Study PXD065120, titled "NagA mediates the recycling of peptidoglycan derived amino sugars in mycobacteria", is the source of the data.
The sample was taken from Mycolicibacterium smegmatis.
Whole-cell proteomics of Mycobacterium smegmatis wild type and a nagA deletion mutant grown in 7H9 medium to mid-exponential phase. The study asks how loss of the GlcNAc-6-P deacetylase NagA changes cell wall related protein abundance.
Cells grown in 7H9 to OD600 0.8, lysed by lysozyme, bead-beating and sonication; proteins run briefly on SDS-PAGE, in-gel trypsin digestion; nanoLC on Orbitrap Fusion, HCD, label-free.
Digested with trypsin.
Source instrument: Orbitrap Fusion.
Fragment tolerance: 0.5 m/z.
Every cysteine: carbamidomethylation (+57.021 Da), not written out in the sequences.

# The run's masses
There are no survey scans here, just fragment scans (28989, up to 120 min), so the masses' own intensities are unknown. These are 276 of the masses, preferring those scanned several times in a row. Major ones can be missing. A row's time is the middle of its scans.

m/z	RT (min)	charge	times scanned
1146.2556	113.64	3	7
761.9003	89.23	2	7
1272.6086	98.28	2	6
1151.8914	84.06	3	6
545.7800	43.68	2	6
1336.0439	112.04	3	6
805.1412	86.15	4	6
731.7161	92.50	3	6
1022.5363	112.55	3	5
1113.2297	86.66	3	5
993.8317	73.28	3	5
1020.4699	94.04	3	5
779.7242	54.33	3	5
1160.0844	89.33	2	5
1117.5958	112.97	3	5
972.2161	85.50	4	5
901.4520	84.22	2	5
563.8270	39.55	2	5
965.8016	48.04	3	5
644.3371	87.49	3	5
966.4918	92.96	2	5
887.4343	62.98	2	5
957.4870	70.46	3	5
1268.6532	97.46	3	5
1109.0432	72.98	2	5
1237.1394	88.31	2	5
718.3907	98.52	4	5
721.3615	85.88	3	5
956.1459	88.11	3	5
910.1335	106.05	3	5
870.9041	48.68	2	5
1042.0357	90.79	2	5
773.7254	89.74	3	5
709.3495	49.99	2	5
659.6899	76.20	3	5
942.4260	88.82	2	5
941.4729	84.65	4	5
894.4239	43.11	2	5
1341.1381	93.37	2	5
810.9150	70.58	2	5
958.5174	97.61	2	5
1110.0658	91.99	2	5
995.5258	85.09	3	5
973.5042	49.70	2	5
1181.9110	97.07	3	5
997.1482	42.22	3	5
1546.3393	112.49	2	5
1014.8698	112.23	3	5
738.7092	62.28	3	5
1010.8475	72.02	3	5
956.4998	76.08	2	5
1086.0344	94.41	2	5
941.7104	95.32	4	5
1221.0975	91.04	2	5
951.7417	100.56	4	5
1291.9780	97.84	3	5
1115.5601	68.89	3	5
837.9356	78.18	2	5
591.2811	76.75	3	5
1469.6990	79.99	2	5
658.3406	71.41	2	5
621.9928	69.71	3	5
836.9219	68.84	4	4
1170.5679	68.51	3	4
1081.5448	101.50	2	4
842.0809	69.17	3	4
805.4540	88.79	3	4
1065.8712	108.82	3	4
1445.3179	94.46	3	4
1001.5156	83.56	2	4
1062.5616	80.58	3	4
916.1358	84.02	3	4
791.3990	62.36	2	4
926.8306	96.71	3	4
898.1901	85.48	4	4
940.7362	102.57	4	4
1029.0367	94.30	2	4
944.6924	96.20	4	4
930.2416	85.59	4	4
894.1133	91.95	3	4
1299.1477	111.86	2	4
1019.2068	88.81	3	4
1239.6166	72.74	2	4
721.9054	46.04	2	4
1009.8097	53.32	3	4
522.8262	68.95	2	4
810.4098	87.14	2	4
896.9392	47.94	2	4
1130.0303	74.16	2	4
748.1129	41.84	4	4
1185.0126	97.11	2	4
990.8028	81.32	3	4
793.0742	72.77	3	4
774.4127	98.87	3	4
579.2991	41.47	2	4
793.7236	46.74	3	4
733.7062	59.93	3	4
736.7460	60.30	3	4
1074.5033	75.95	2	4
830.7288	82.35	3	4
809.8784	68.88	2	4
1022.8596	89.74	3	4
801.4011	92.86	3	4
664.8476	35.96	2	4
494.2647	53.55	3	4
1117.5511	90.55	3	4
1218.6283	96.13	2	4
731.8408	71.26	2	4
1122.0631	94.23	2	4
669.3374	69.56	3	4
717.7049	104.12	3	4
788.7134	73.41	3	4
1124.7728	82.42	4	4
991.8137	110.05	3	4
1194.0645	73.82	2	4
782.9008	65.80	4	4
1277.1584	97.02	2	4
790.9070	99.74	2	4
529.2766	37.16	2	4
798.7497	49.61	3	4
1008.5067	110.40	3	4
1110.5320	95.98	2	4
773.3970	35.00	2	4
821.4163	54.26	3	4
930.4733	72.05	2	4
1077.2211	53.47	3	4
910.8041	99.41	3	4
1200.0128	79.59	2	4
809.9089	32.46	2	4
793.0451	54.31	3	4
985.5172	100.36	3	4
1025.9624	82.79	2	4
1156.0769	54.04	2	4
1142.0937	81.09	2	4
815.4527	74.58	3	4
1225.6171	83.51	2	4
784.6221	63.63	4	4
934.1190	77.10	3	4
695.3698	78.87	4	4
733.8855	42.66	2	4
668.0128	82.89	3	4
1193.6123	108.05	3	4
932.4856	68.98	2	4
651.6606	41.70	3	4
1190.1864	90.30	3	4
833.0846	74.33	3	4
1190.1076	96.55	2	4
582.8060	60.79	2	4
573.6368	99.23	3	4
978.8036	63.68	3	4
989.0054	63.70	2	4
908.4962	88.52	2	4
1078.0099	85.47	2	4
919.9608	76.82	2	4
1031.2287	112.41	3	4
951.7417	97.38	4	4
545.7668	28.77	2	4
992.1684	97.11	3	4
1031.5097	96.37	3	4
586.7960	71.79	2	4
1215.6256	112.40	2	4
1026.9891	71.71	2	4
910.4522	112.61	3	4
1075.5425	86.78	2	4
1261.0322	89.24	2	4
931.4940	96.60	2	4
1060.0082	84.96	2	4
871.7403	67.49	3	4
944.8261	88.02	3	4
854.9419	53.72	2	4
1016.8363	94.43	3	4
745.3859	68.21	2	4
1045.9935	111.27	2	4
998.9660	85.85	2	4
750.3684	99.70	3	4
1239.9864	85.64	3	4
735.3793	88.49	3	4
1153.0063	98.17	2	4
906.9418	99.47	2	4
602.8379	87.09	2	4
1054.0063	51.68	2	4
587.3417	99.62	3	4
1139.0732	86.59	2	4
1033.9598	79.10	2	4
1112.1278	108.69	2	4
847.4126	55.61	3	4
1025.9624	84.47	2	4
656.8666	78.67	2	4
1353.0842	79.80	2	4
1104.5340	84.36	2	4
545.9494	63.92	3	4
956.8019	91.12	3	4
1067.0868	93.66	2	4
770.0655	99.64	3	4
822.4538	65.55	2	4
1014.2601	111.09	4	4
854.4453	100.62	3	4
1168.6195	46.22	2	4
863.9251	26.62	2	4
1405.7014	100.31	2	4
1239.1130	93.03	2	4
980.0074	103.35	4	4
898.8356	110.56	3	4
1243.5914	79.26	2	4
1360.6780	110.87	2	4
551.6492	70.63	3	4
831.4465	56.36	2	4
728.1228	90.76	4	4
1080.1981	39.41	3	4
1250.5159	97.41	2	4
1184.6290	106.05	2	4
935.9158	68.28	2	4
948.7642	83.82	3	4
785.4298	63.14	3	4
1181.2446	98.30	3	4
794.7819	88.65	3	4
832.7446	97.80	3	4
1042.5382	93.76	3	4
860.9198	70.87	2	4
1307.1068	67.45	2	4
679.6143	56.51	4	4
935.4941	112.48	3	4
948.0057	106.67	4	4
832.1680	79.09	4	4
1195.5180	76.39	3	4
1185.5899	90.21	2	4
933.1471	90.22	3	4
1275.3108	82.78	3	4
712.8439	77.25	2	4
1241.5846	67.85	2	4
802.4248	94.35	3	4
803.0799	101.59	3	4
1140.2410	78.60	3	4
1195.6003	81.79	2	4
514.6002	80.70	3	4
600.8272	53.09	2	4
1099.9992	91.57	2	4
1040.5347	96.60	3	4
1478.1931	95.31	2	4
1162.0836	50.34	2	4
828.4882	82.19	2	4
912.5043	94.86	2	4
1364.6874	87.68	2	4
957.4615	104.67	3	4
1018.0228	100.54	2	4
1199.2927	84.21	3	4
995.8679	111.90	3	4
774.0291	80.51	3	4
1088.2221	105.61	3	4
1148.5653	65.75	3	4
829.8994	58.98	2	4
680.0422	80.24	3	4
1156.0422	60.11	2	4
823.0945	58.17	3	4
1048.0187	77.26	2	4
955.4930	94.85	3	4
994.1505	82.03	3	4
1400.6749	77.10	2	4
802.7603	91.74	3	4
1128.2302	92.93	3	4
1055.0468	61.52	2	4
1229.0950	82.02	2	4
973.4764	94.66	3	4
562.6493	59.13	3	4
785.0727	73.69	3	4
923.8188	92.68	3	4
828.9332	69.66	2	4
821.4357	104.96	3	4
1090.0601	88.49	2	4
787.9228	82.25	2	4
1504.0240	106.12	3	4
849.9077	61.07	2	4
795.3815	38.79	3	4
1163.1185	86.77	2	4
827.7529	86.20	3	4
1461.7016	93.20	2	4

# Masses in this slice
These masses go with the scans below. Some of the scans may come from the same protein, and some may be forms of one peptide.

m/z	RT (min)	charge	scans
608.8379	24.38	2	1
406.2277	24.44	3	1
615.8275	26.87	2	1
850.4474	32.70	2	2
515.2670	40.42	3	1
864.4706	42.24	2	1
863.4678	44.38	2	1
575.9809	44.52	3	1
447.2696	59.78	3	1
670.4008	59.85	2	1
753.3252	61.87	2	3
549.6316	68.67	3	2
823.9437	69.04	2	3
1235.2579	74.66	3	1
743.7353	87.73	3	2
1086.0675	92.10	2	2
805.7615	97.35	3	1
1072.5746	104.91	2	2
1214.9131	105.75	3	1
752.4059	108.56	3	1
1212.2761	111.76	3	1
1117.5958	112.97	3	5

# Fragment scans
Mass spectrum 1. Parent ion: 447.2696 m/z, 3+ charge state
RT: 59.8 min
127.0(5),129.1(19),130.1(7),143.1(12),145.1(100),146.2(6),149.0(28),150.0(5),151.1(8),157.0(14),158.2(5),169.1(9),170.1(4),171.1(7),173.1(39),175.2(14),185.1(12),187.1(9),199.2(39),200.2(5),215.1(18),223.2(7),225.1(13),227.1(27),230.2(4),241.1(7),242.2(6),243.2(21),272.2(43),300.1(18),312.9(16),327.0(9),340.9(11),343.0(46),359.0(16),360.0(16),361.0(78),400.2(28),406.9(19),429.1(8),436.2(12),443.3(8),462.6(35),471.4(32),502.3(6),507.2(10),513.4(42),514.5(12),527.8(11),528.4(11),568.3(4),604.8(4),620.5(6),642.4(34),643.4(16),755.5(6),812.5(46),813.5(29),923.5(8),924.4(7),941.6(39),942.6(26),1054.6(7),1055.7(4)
Top hit: TALLEGLELKPR
Assignment confidence: 0.99
Lower-ranked matches: none
Peak annotations:
175.2: y1
272.2: y2
400.2: y3
513.4: y4
642.4: y5
755.5: y6
812.5: y7
406.9: y7++
941.6: y8
471.4: y8++
1054.6: y9
527.8: y9++
173.1: b2
528.4: b5
157.0: y1-H2O
923.5: y8-H2O
340.9: b7-H2O++
145.1: a2
514.5: y4 iso1
643.4: y5 iso1
813.5: y7 iso1
942.6: y8 iso1
1055.7: y9 iso1

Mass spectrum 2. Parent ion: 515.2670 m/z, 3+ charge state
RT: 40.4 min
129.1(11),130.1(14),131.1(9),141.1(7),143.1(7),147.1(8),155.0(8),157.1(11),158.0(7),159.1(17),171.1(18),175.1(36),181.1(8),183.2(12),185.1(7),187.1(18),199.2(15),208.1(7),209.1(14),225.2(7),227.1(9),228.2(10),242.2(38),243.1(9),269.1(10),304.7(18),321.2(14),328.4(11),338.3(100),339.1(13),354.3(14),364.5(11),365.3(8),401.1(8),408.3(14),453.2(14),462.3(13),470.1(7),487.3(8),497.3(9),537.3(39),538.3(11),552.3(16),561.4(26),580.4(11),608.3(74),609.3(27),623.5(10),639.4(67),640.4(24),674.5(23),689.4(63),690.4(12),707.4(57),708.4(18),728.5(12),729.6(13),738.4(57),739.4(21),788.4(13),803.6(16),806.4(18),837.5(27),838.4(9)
Top hit: HAAGAEAVVVSVDYR
Assignment confidence: 0.99
Lower-ranked matches: none
Peak annotations:
175.1: y1
338.3: y2
453.2: y3
227.1: y3++
552.3: y4
639.4: y5
738.4: y6
837.5: y7
209.1: b2
408.3: b5
537.3: b6
269.1: b6++
608.3: b7
304.7: b7++
707.4: b8
354.3: b8++
806.4: b9
321.2: y2-NH3
689.4: b8-H2O
181.1: a2
538.3: b6 iso1
609.3: b7 iso1
640.4: y5 iso1
690.4: b8-H2O iso1
708.4: b8 iso1
739.4: y6 iso1
838.4: y7 iso1

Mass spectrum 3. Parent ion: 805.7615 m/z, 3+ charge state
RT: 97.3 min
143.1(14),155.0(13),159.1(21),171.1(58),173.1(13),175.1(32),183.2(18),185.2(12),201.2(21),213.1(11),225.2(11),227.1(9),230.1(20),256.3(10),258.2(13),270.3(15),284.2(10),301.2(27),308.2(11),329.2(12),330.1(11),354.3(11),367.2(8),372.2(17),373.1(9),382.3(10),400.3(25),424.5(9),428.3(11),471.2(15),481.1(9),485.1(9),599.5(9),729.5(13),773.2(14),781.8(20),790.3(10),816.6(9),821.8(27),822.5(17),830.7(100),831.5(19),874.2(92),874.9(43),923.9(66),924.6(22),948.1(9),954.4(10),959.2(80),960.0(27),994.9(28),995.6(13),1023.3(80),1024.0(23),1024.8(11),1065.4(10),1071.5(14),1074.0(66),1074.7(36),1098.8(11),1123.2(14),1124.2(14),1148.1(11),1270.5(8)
Top hit: VAVTGAAVSPPLFESMELLGRDR
Assignment confidence: 0.99
Lower-ranked matches: none
Peak annotations:
175.1: y1
729.5: y6
781.8: y13++
830.7: y14++
874.2: y15++
923.9: y16++
959.2: y17++
994.9: y18++
1023.3: y19++
1074.0: y20++
1123.2: y21++
171.1: b2
270.3: b3
428.3: b5
948.1: b19-H2O++
143.1: a2
400.3: a5

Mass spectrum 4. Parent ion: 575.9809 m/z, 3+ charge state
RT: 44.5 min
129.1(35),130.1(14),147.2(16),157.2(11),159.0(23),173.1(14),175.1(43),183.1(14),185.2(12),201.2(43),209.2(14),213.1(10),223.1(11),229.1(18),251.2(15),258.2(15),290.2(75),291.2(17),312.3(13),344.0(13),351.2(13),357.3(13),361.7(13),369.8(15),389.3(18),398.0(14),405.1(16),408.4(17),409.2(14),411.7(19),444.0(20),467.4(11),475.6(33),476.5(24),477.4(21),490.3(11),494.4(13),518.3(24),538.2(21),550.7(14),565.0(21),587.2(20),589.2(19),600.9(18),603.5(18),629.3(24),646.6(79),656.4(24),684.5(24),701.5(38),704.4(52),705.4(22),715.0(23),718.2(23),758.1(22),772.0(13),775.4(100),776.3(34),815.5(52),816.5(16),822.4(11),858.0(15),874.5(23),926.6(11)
Top hit: NPLAHLHQPDITLEK
Assignment confidence: 0.99
Lower-ranked matches: none
Peak annotations:
147.2: y1
389.3: y3
490.3: y4
603.5: y5
815.5: y7
408.4: y7++
701.5: y12++
758.1: y13++
646.6: b6
129.1: y1-H2O
816.5: y7 iso1

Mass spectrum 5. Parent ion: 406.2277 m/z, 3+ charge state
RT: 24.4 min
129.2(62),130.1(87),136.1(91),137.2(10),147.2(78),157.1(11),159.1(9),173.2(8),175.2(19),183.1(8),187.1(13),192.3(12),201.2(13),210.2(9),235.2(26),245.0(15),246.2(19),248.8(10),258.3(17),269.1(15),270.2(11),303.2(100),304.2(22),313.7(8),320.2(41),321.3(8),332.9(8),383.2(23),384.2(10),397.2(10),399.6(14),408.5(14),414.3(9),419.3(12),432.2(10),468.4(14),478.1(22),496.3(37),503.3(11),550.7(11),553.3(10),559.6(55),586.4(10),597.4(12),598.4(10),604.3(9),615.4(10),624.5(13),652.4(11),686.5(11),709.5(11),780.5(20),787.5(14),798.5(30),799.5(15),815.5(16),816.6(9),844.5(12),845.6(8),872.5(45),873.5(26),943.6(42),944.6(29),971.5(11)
Top hit: VYRPPTAEGVK
Assignment confidence: 0.99
Lower-ranked matches: none
Peak annotations:
147.2: y1
246.2: y2
303.2: y3
432.2: y4
503.3: y5
604.3: y6
798.5: y8
478.1: y9++
559.6: y10++
419.3: b3
210.2: b3++
971.5: b9
129.2: y1-H2O
130.1: y1-NH3
235.2: a2
136.1: Y immonium
799.5: y8 iso1

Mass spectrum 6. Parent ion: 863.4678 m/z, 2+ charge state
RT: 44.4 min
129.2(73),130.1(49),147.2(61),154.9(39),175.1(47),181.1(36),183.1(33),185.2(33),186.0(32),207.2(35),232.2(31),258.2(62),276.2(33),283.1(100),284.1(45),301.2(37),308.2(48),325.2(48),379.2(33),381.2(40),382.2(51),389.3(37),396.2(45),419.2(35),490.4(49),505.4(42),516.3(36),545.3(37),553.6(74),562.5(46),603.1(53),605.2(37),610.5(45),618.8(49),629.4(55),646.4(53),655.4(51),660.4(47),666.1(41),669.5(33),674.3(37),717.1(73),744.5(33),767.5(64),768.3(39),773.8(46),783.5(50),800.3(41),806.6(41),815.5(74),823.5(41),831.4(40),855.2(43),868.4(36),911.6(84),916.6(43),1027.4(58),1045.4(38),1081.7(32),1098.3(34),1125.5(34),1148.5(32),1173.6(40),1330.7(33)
The same neutral mass as scan 4, in a different charge state and at about the same time. The peaks in common include scan 4's b6, y1, y3, y4 and y7.
Top hit: NPLAHLHQPDITLEK
Assignment confidence: 0.99
Lower-ranked matches: none
Peak annotations:
147.2: y1
276.2: y2
389.3: y3
490.4: y4
815.5: y7
1330.7: y11
666.1: y11++
806.6: y14++
325.2: b3
396.2: b4
646.4: b6
783.5: b7
911.6: b8
129.2: y1-H2O
308.2: b3-NH3
629.4: b6-NH3

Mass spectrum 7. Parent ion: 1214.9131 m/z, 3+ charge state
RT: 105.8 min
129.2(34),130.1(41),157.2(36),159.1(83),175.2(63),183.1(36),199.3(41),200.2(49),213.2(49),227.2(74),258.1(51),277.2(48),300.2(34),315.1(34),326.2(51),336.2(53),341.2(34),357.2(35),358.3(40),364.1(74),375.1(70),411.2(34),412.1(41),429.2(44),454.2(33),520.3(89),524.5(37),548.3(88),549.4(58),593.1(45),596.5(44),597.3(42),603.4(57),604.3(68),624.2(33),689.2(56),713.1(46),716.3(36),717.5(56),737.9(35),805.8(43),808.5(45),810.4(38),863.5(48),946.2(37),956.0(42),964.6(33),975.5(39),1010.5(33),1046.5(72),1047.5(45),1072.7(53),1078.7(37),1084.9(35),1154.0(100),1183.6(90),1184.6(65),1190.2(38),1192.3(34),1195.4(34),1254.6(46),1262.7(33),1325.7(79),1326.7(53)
Top hit: LAPEHPYPAAVDDVWAATQWVAAHAEELGGDAER
Assignment confidence: 0.99
Lower-ranked matches: none
Peak annotations:
175.2: y1
375.1: y3
604.3: y6
717.5: y7
975.5: y9
1046.5: y10
1183.6: y11
1254.6: y12
1325.7: y13
956.0: y18++
1084.9: y20++
411.2: b4
548.3: b5
808.5: b7
524.5: b10++
1195.4: b22++
157.2: a2 or y1-H2O
159.1: W immonium
1184.6: y11 iso1
1326.7: y13 iso1

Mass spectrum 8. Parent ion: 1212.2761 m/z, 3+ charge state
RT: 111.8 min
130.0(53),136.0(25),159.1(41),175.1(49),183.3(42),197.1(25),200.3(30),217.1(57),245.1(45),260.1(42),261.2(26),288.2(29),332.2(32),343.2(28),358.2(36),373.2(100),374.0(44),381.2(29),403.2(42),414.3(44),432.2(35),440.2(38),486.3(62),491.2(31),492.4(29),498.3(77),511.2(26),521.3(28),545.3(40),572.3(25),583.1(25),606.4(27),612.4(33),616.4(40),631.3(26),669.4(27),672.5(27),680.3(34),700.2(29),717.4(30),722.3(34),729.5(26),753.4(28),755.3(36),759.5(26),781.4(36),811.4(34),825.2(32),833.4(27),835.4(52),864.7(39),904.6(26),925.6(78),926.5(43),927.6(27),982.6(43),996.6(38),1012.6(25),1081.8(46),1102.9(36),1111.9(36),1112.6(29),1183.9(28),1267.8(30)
Top hit: MQLLWYPATTWDTSLPSFAENADAPVLAIDAVK
Assignment confidence: 0.90
Lower-ranked matches: none
Peak annotations:
432.2: y4
545.3: y5
616.4: y6
729.5: y7
925.6: y9
996.6: y10
260.1: b2
373.2: b3
486.3: b4
672.5: b5
835.4: b6
136.0: Y immonium
159.1: W immonium
926.5: y9 iso1

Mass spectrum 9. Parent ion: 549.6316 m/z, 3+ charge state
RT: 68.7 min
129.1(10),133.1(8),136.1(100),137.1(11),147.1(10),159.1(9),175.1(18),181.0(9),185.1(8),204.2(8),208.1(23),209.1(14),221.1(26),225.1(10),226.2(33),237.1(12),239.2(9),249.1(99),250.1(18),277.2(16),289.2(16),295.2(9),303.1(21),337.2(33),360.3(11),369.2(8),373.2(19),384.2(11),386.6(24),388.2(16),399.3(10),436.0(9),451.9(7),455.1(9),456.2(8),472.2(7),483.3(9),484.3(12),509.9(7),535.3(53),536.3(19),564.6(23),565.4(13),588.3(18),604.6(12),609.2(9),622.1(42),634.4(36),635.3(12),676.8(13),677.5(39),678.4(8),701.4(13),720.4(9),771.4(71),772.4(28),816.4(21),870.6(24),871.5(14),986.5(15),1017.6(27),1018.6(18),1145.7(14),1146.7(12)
Top hit: YIQPQFVHVFVGGR
Assignment confidence: 0.99
Lower-ranked matches: none
Peak annotations:
175.1: y1
289.2: y3
388.2: y4
535.3: y5
634.4: y6
771.4: y7
386.6: y7++
870.6: y8
436.0: y8++
1017.6: y9
1145.7: y10
622.1: y11++
277.2: b2
484.3: b4-H2O
249.1: a2
136.1: Y immonium
536.3: y5 iso1
635.3: y6 iso1
772.4: y7 iso1
871.5: y8 iso1
1018.6: y9 iso1
1146.7: y10 iso1

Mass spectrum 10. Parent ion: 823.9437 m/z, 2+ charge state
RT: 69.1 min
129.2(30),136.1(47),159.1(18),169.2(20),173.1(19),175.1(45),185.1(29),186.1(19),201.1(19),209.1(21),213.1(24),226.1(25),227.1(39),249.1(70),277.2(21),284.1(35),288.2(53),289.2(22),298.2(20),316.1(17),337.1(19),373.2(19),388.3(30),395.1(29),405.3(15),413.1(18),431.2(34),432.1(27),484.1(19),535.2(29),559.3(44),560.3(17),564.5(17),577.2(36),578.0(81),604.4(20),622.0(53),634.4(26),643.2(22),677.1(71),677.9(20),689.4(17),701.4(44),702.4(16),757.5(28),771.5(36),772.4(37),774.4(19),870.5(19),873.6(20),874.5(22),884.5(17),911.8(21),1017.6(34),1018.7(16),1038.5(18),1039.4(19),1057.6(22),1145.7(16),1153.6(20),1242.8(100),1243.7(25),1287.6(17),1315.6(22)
The same neutral mass as scan 9, in a different charge state and at about the same time. Recurring here: scan 9's y4, y5, y6, y7, y8, y9, y10 and y11++.
Top hit: YIQPQFVHVFVGGR
Assignment confidence: 0.99
Lower-ranked matches: none
Peak annotations:
175.1: y1
289.2: y3
388.3: y4
535.2: y5
634.4: y6
771.5: y7
870.5: y8
1017.6: y9
1145.7: y10
1242.8: y11
622.0: y11++
277.2: b2
405.3: b3
249.1: a2
1018.7: y9 iso1
1243.7: y11 iso1

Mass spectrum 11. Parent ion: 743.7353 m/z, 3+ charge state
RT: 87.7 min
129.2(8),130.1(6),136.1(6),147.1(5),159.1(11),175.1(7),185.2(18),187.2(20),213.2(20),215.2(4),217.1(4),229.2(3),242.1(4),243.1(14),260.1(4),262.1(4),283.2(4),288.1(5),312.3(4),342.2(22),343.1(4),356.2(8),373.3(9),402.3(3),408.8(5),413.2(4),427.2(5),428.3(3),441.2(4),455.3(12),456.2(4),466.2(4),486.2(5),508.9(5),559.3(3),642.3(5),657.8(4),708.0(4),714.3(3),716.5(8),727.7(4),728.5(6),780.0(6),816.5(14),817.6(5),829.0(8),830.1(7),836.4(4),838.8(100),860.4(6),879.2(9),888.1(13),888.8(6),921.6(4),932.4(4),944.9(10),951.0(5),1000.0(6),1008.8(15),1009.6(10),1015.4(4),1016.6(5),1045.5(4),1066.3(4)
Top hit: VLELVPFQLSTADGVEEARR
Assignment confidence: 0.90
Lower-ranked matches: none
Peak annotations:
175.1: y1
402.3: y3
816.5: y7
716.5: y13++
838.8: y15++
888.1: y16++
944.9: y17++
1008.8: y18++
213.2: b2
342.2: b3
455.3: b4
642.3: y5-H2O
879.2: y16-H2O++
185.2: a2
456.2: b4 iso1
817.6: y7 iso1

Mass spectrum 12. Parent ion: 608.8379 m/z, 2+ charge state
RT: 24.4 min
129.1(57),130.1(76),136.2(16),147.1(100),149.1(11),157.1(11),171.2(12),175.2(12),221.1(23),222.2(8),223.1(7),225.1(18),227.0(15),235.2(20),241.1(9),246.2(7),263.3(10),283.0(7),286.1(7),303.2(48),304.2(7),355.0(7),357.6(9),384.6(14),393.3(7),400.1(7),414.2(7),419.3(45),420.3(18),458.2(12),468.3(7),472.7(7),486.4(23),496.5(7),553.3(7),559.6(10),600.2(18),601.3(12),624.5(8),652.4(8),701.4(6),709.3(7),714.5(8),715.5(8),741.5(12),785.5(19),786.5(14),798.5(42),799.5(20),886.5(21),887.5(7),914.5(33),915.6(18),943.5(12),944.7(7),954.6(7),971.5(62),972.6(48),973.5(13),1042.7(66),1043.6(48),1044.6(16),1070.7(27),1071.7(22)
Same neutral mass as scan 5, in a different charge state and at about the same time. Shared peaks include scan 5's b3, b9, y1, y2, y3, y8 and y10++.
Top hit: VYRPPTAEGVK
Assignment confidence: 0.99
Lower-ranked matches: none
Peak annotations:
147.1: y1
246.2: y2
303.2: y3
701.4: y7
798.5: y8
559.6: y10++
263.3: b2
419.3: b3
714.5: b6
785.5: b7
393.3: b7++
914.5: b8
971.5: b9
1070.7: b10
129.1: y1-H2O
130.1: y1-NH3
286.1: y3-NH3
414.2: y4-H2O
235.2: a2
886.5: a8
943.5: a9
136.2: Y immonium
420.3: b3 iso1
799.5: y8 iso1
915.6: b8 iso1
972.6: b9 iso1
1071.7: b10 iso1

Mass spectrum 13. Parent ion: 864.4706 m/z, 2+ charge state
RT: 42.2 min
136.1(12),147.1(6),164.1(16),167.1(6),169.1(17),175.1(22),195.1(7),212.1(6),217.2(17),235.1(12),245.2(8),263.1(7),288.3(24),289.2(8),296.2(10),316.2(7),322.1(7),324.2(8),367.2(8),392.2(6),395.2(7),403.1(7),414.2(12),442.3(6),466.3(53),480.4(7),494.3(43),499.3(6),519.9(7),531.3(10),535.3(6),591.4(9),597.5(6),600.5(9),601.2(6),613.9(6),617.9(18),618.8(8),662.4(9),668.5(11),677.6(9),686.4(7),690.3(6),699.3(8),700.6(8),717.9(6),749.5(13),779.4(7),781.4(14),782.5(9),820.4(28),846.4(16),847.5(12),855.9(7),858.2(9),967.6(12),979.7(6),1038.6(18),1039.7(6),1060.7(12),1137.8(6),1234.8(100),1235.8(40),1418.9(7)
Top hit: VAEGHPVAWIHATALR
Assignment confidence: 0.99
Lower-ranked matches: none
Peak annotations:
175.1: y1
288.3: y2
531.3: y5
668.5: y6
781.4: y7
967.6: y8
1038.6: y9
519.9: y9++
1137.8: y10
1234.8: y11
617.9: y11++
686.4: y12++
779.4: y14++
494.3: b5
591.4: b6
690.3: b7
1060.7: b10
442.3: y4-H2O
677.6: y12-H2O++
466.3: a5
662.4: a7
782.5: y7 iso1
1039.7: y9 iso1
1235.8: y11 iso1

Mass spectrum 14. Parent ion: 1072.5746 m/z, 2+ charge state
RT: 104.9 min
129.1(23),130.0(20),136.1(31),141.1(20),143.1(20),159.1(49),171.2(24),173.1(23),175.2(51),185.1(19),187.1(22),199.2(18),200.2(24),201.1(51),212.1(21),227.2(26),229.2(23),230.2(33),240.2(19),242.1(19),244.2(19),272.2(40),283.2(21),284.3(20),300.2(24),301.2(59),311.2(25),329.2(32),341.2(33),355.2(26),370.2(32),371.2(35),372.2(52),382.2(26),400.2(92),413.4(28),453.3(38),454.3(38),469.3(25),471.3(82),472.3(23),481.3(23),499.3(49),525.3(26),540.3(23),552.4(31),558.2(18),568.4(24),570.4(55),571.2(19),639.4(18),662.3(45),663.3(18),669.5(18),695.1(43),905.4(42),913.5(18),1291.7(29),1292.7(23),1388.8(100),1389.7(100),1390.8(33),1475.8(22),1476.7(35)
Compared with scan 3, the neutral mass is about 271.13 Da lighter. Shared peaks include scan 3's b2 and y1. Shifted by that mass, divided by the ion's charge: that scan's y14++ to 695.1 (y12++ here).
Top hit: VAVTGAAVSPPLFESMELLGR
Assignment confidence: 0.90
Lower-ranked matches: none
Peak annotations:
175.2: y1
1291.7: y11
1388.8: y12
695.1: y12++
1475.8: y13
171.2: b2
371.2: b4
499.3: b6
570.4: b7
669.5: b8
481.3: b6-H2O
552.4: b7-H2O
143.1: a2
242.1: a3
471.3: a6
571.2: b7 iso1
1292.7: y11 iso1
1389.7: y12 iso1

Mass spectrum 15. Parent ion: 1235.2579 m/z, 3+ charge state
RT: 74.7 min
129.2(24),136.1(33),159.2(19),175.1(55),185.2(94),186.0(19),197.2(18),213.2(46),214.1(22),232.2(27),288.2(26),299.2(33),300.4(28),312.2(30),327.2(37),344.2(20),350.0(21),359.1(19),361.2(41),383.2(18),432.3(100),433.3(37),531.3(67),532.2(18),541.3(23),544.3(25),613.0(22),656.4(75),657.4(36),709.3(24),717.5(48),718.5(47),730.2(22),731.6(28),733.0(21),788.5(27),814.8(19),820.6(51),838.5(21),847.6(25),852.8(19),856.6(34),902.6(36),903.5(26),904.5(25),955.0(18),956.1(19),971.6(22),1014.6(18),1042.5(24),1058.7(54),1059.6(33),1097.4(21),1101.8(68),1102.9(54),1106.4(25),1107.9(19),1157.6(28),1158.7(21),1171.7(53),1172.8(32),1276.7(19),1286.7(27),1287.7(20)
Top hit: DAQGVDAAKLFLTHMIAHHEGAIDMAQEEVNEGR
Assignment confidence: 0.55
Lower-ranked matches: PTGWFQVAWSDEVGVGDVRAMKYFGQEMVAWR with an M+1 precursor [0.05]
Another sequence also explains some of the peaks.
Peak annotations for the first candidate:
175.1: y1
232.2: y2
361.2: y3
731.6: y13++
1157.6: b22++
838.5: b9-H2O
159.2: a2
344.2: y3-NH3 or a4
856.6: b9 or b16++

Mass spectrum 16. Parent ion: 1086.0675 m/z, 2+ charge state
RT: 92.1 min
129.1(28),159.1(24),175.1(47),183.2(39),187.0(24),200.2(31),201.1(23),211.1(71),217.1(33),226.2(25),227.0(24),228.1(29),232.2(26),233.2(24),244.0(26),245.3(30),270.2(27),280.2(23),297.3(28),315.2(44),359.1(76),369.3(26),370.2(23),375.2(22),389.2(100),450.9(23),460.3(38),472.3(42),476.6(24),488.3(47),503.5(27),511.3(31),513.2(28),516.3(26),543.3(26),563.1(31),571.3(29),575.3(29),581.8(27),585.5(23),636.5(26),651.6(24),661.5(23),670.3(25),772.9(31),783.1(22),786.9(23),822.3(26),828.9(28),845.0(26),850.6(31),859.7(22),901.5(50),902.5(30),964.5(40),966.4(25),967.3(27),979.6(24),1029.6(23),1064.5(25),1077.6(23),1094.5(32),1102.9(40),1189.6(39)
Top hit: IPFNPSGGVLSSNPIGASGMIR
Assignment confidence: 0.90
Lower-ranked matches: none
Peak annotations:
175.1: y1
563.1: y5
901.5: y9
1189.6: y12
850.6: y18++
1029.6: y21++
211.1: b2
472.3: b4
270.2: y2-H2O
964.5: b10-H2O
183.2: a2
902.5: y9 iso1

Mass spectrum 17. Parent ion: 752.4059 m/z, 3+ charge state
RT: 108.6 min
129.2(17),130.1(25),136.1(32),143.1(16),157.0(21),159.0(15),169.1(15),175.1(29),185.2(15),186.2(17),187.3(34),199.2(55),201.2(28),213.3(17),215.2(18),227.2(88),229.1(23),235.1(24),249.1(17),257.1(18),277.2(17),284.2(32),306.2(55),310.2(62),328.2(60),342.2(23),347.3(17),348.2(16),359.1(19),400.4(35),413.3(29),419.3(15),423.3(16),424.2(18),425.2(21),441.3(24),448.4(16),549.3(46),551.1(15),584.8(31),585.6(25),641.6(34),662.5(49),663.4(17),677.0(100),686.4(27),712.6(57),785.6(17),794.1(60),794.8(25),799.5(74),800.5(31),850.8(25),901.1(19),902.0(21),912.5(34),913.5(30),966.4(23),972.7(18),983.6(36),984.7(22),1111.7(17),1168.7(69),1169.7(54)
Top hit: LDPETIYAAIGQALHLTTATR
Assignment confidence: 0.99
Lower-ranked matches: none
Peak annotations:
175.1: y1
347.3: y3
448.4: y4
549.3: y5
662.5: y6
799.5: y7
400.4: y7++
912.5: y8
983.6: y9
1111.7: y10
1168.7: y11
584.8: y11++
641.6: y12++
677.0: y13++
712.6: y14++
794.1: y15++
850.8: y16++
901.1: y17++
229.1: b2
157.0: y1-H2O
201.2: a2
136.1: Y immonium
663.4: y6 iso1
800.5: y7 iso1
984.7: y9 iso1
1169.7: y11 iso1

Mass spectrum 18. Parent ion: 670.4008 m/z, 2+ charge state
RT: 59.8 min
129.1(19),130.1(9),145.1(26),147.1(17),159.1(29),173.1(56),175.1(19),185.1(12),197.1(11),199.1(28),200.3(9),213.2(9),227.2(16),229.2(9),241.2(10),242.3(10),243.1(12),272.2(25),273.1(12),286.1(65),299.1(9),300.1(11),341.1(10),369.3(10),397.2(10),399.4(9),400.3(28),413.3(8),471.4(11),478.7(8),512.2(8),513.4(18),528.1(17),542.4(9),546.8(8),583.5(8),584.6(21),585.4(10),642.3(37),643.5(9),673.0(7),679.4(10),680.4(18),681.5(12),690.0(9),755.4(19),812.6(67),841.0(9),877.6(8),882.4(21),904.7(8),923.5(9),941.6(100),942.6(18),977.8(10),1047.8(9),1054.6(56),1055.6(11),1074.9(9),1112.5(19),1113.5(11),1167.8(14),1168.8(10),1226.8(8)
Same neutral mass as scan 1, in a different charge state and at about the same time. The peaks in common include that scan's y4, y5, y6, y7, y8, y8++, y9 and y9++.
Top hit: TALLEGLELKPR
Assignment confidence: 0.99
Lower-ranked matches: none
Peak annotations:
175.1: y1
272.2: y2
400.3: y3
513.4: y4
642.3: y5
755.4: y6
812.6: y7
941.6: y8
471.4: y8++
1054.6: y9
528.1: y9++
1167.8: y10
584.6: y10++
173.1: b2
286.1: b3
399.4: b4
583.5: b11++
680.4: b7-H2O
145.1: a2
643.5: y5 iso1
942.6: y8 iso1
1055.6: y9 iso1
1168.8: y10 iso1

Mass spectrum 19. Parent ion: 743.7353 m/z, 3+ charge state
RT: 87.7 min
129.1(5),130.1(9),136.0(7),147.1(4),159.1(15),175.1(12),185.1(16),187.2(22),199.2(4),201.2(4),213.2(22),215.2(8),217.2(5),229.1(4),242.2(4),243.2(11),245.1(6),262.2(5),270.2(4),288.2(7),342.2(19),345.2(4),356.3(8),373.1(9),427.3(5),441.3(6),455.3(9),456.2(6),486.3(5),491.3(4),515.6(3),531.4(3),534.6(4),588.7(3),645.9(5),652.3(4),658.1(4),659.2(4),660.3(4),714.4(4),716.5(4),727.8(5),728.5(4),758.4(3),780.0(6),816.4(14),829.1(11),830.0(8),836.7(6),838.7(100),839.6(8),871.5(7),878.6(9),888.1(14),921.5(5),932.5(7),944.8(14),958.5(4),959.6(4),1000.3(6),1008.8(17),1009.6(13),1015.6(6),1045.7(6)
The same precursor as scan 11 and at about the same time. Shared peaks include that scan's b4, y1, y7, y13++, y15++, y16++, y17++ and y18++.
Top hit: VLELVPFQLSTADGVEEARR
Assignment confidence: 0.99
Lower-ranked matches: none
Peak annotations:
175.1: y1
531.4: y4
816.4: y7
652.3: y12++
716.5: y13++
838.7: y15++
888.1: y16++
944.8: y17++
1008.8: y18++
213.2: b2
342.2: b3
455.3: b4
185.1: a2
427.3: a4

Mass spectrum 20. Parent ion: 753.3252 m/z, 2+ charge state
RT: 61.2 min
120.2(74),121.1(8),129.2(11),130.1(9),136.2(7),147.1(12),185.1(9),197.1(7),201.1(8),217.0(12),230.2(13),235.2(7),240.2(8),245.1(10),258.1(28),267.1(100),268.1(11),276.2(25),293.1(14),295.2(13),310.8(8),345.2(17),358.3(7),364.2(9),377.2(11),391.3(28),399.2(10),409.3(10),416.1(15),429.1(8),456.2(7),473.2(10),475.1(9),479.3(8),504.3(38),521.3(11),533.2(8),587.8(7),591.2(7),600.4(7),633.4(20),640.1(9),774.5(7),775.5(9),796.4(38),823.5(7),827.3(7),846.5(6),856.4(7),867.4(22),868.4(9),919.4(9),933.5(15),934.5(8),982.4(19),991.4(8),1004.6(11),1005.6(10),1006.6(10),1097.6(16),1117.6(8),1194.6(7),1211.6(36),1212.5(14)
Top hit: FFNDDAYEIDEK
Assignment confidence: 0.99
Lower-ranked matches: none
Peak annotations:
147.1: y1
276.2: y2
504.3: y4
633.4: y5
796.4: y6
867.4: y7
982.4: y8
1097.6: y9
1211.6: y10
295.2: b2
409.3: b3
129.2: y1-H2O
258.1: y2-H2O
1194.6: y10-NH3
856.4: b7-NH3
267.1: a2
391.3: y3 or b3-H2O
136.2: Y immonium
868.4: y7 iso1

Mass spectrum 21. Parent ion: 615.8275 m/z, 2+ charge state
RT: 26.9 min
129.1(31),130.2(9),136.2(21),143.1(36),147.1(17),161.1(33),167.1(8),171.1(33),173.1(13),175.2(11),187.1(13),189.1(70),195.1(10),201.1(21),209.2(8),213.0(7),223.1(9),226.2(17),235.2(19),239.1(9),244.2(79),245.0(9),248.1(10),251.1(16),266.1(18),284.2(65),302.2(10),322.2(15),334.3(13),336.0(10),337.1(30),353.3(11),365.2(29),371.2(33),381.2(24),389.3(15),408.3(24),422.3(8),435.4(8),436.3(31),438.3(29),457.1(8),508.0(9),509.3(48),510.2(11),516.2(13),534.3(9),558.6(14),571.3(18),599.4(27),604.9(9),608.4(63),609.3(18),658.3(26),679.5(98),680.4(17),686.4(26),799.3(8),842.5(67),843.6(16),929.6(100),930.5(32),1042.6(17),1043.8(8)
Top hit: STLSYAVAGHPK
Assignment confidence: 0.99
Lower-ranked matches: none
Peak annotations:
147.1: y1
244.2: y2
381.2: y3
438.3: y4
509.3: y5
608.4: y6
679.5: y7
842.5: y8
929.6: y9
1042.6: y10
189.1: b2
302.2: b3
389.3: b4
129.1: y1-H2O
226.2: y2-H2O
171.1: b2-H2O
284.2: b3-H2O
371.2: b4-H2O
534.3: b5-H2O
161.1: a2
136.2: Y immonium
510.2: y5 iso1
609.3: y6 iso1
680.4: y7 iso1
843.6: y8 iso1
930.5: y9 iso1
1043.8: y10 iso1

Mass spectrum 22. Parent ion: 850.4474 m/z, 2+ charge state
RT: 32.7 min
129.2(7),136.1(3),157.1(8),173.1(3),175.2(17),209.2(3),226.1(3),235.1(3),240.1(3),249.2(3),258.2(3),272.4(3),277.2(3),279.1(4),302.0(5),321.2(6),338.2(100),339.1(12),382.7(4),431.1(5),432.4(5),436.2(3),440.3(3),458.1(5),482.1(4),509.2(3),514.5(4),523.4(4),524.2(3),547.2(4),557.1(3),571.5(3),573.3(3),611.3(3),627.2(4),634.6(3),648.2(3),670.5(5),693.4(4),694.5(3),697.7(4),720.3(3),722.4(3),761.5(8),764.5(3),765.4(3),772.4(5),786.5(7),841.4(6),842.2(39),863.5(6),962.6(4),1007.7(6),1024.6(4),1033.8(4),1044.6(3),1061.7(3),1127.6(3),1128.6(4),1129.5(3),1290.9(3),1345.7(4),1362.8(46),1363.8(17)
Relative to scan 2, the neutral mass is about 156.10 Da heavier. Recurring here: scan 2's y1 and y2. Moved by the same mass: that scan's b6 to 693.4 (b7 here), b7 to 764.5 (b8 here), b8 to 863.5 (b9 here), b9 to 962.6 (b10 here).
Top hit: RHAAGAEAVVVSVDYR
Assignment confidence: 0.99
Lower-ranked matches: none
Peak annotations:
175.2: y1
338.2: y2
1007.7: y9
693.4: b7
764.5: b8
863.5: b9
962.6: b10
1061.7: b11
1362.8: b14
157.1: y1-H2O
321.2: y2-NH3
720.3: y6-H2O
277.2: b2-NH3
1044.6: b11-NH3
1345.7: b14-NH3
129.2: a1
136.1: Y immonium
1363.8: b14 iso1

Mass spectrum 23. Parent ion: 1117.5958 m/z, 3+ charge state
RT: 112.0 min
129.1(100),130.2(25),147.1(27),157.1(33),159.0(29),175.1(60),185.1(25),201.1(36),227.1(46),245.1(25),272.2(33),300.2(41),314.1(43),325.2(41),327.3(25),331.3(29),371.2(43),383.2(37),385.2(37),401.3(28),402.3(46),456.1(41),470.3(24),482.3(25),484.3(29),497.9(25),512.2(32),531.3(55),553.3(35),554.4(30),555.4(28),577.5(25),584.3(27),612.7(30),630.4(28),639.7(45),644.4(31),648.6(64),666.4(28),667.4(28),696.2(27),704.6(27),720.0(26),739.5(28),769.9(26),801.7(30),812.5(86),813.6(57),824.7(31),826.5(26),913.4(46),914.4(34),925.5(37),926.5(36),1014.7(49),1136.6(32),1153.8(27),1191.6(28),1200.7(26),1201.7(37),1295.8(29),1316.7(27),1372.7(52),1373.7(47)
Top hit: ELKPESAAVLDAALSALEAVGDWTTPAIEAALK
Assignment confidence: 0.99
Lower-ranked matches: none
Peak annotations:
147.1: y1
331.3: y3
402.3: y4
531.3: y5
644.4: y6
812.5: y8
913.4: y9
1014.7: y10
1200.7: y11
1372.7: y13
371.2: b3
826.5: b8
925.5: b9
577.5: b11++
1295.8: b13
648.6: b13++
129.1: y1-H2O
666.4: b6-H2O
667.4: b6-NH3
159.0: W immonium
813.6: y8 iso1
914.4: y9 iso1
1373.7: y13 iso1

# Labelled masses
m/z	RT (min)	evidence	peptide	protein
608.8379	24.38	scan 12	VYRPPTAEGVK	Lipase LipH (I7G175)
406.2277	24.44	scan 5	VYRPPTAEGVK	Lipase LipH (I7G175)
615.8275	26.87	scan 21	STLSYAVAGHPK	sufC
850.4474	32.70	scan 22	RHAAGAEAVVVSVDYR	Lipase LipH (I7G175)
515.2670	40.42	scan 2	HAAGAEAVVVSVDYR	Lipase LipH (I7G175)
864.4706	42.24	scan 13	VAEGHPVAWIHATALR	Acetyl-CoA acetyltransferase (A0R4R1)
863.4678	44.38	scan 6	NPLAHLHQPDITLEK	Acetyl-CoA acetyltransferase (A0R4R1)
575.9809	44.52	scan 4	NPLAHLHQPDITLEK	Acetyl-CoA acetyltransferase (A0R4R1)
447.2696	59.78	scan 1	TALLEGLELKPR	gltX
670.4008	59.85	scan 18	TALLEGLELKPR	gltX
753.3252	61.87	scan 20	FFNDDAYEIDEK	gltX
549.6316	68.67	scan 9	YIQPQFVHVFVGGR	sufC
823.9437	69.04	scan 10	YIQPQFVHVFVGGR	sufC
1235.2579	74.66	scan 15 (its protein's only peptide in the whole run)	DAQGVDAAKLFLTHMIAHHEGAIDMAQEEVNEGR (uncertain)	Lipoprotein (I7FRC2), if the peptide is right (rests on one peptide)
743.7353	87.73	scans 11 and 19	VLELVPFQLSTADGVEEARR	Lipase LipH (I7G175)
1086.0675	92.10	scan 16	IPFNPSGGVLSSNPIGASGMIR	Acetyl-CoA acetyltransferase (A0R4R1)
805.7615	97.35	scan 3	VAVTGAAVSPPLFESMELLGRDR	gltX
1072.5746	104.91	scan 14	VAVTGAAVSPPLFESMELLGR	gltX
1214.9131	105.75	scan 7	LAPEHPYPAAVDDVWAATQWVAAHAEELGGDAER	Lipase LipH (I7G175)
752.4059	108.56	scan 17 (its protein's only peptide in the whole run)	LDPETIYAAIGQALHLTTATR	2-methylcitrate dehydratase (A0R6R6) (rests on one peptide)
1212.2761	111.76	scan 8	MQLLWYPATTWDTSLPSFAENADAPVLAIDAVK	Lipase LipH (I7G175)
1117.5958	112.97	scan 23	ELKPESAAVLDAALSALEAVGDWTTPAIEAALK	gltX

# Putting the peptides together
- Scans 1, 3, 14, 18, 20 and 23: 5 peptides of Glutamate--tRNA ligase (gltX, A0QUY7). These scans cover residues 384-395, 400-444 and 452-474 of its 486 residues.
- Scans 2, 5, 7, 8, 11, 12, 19 and 22: 6 peptides of Lipase LipH (MSMEI_2983, I7G175). These scans cover residues 17-36, 68-78, 104-153 and 183-215 of its 315 residues.
- Scans 4, 6, 13 and 16: 3 peptides of Acetyl-CoA acetyltransferase (MSMEG_5923, A0R4R1). These scans cover residues 175-189, 227-242 and 322-343 of its 392 residues.
- Scans 9, 10 and 21: 2 peptides of FeS assembly ATPase SufC (sufC, A0QX01). These scans cover residues 49-60 and 215-228 of its 257 residues.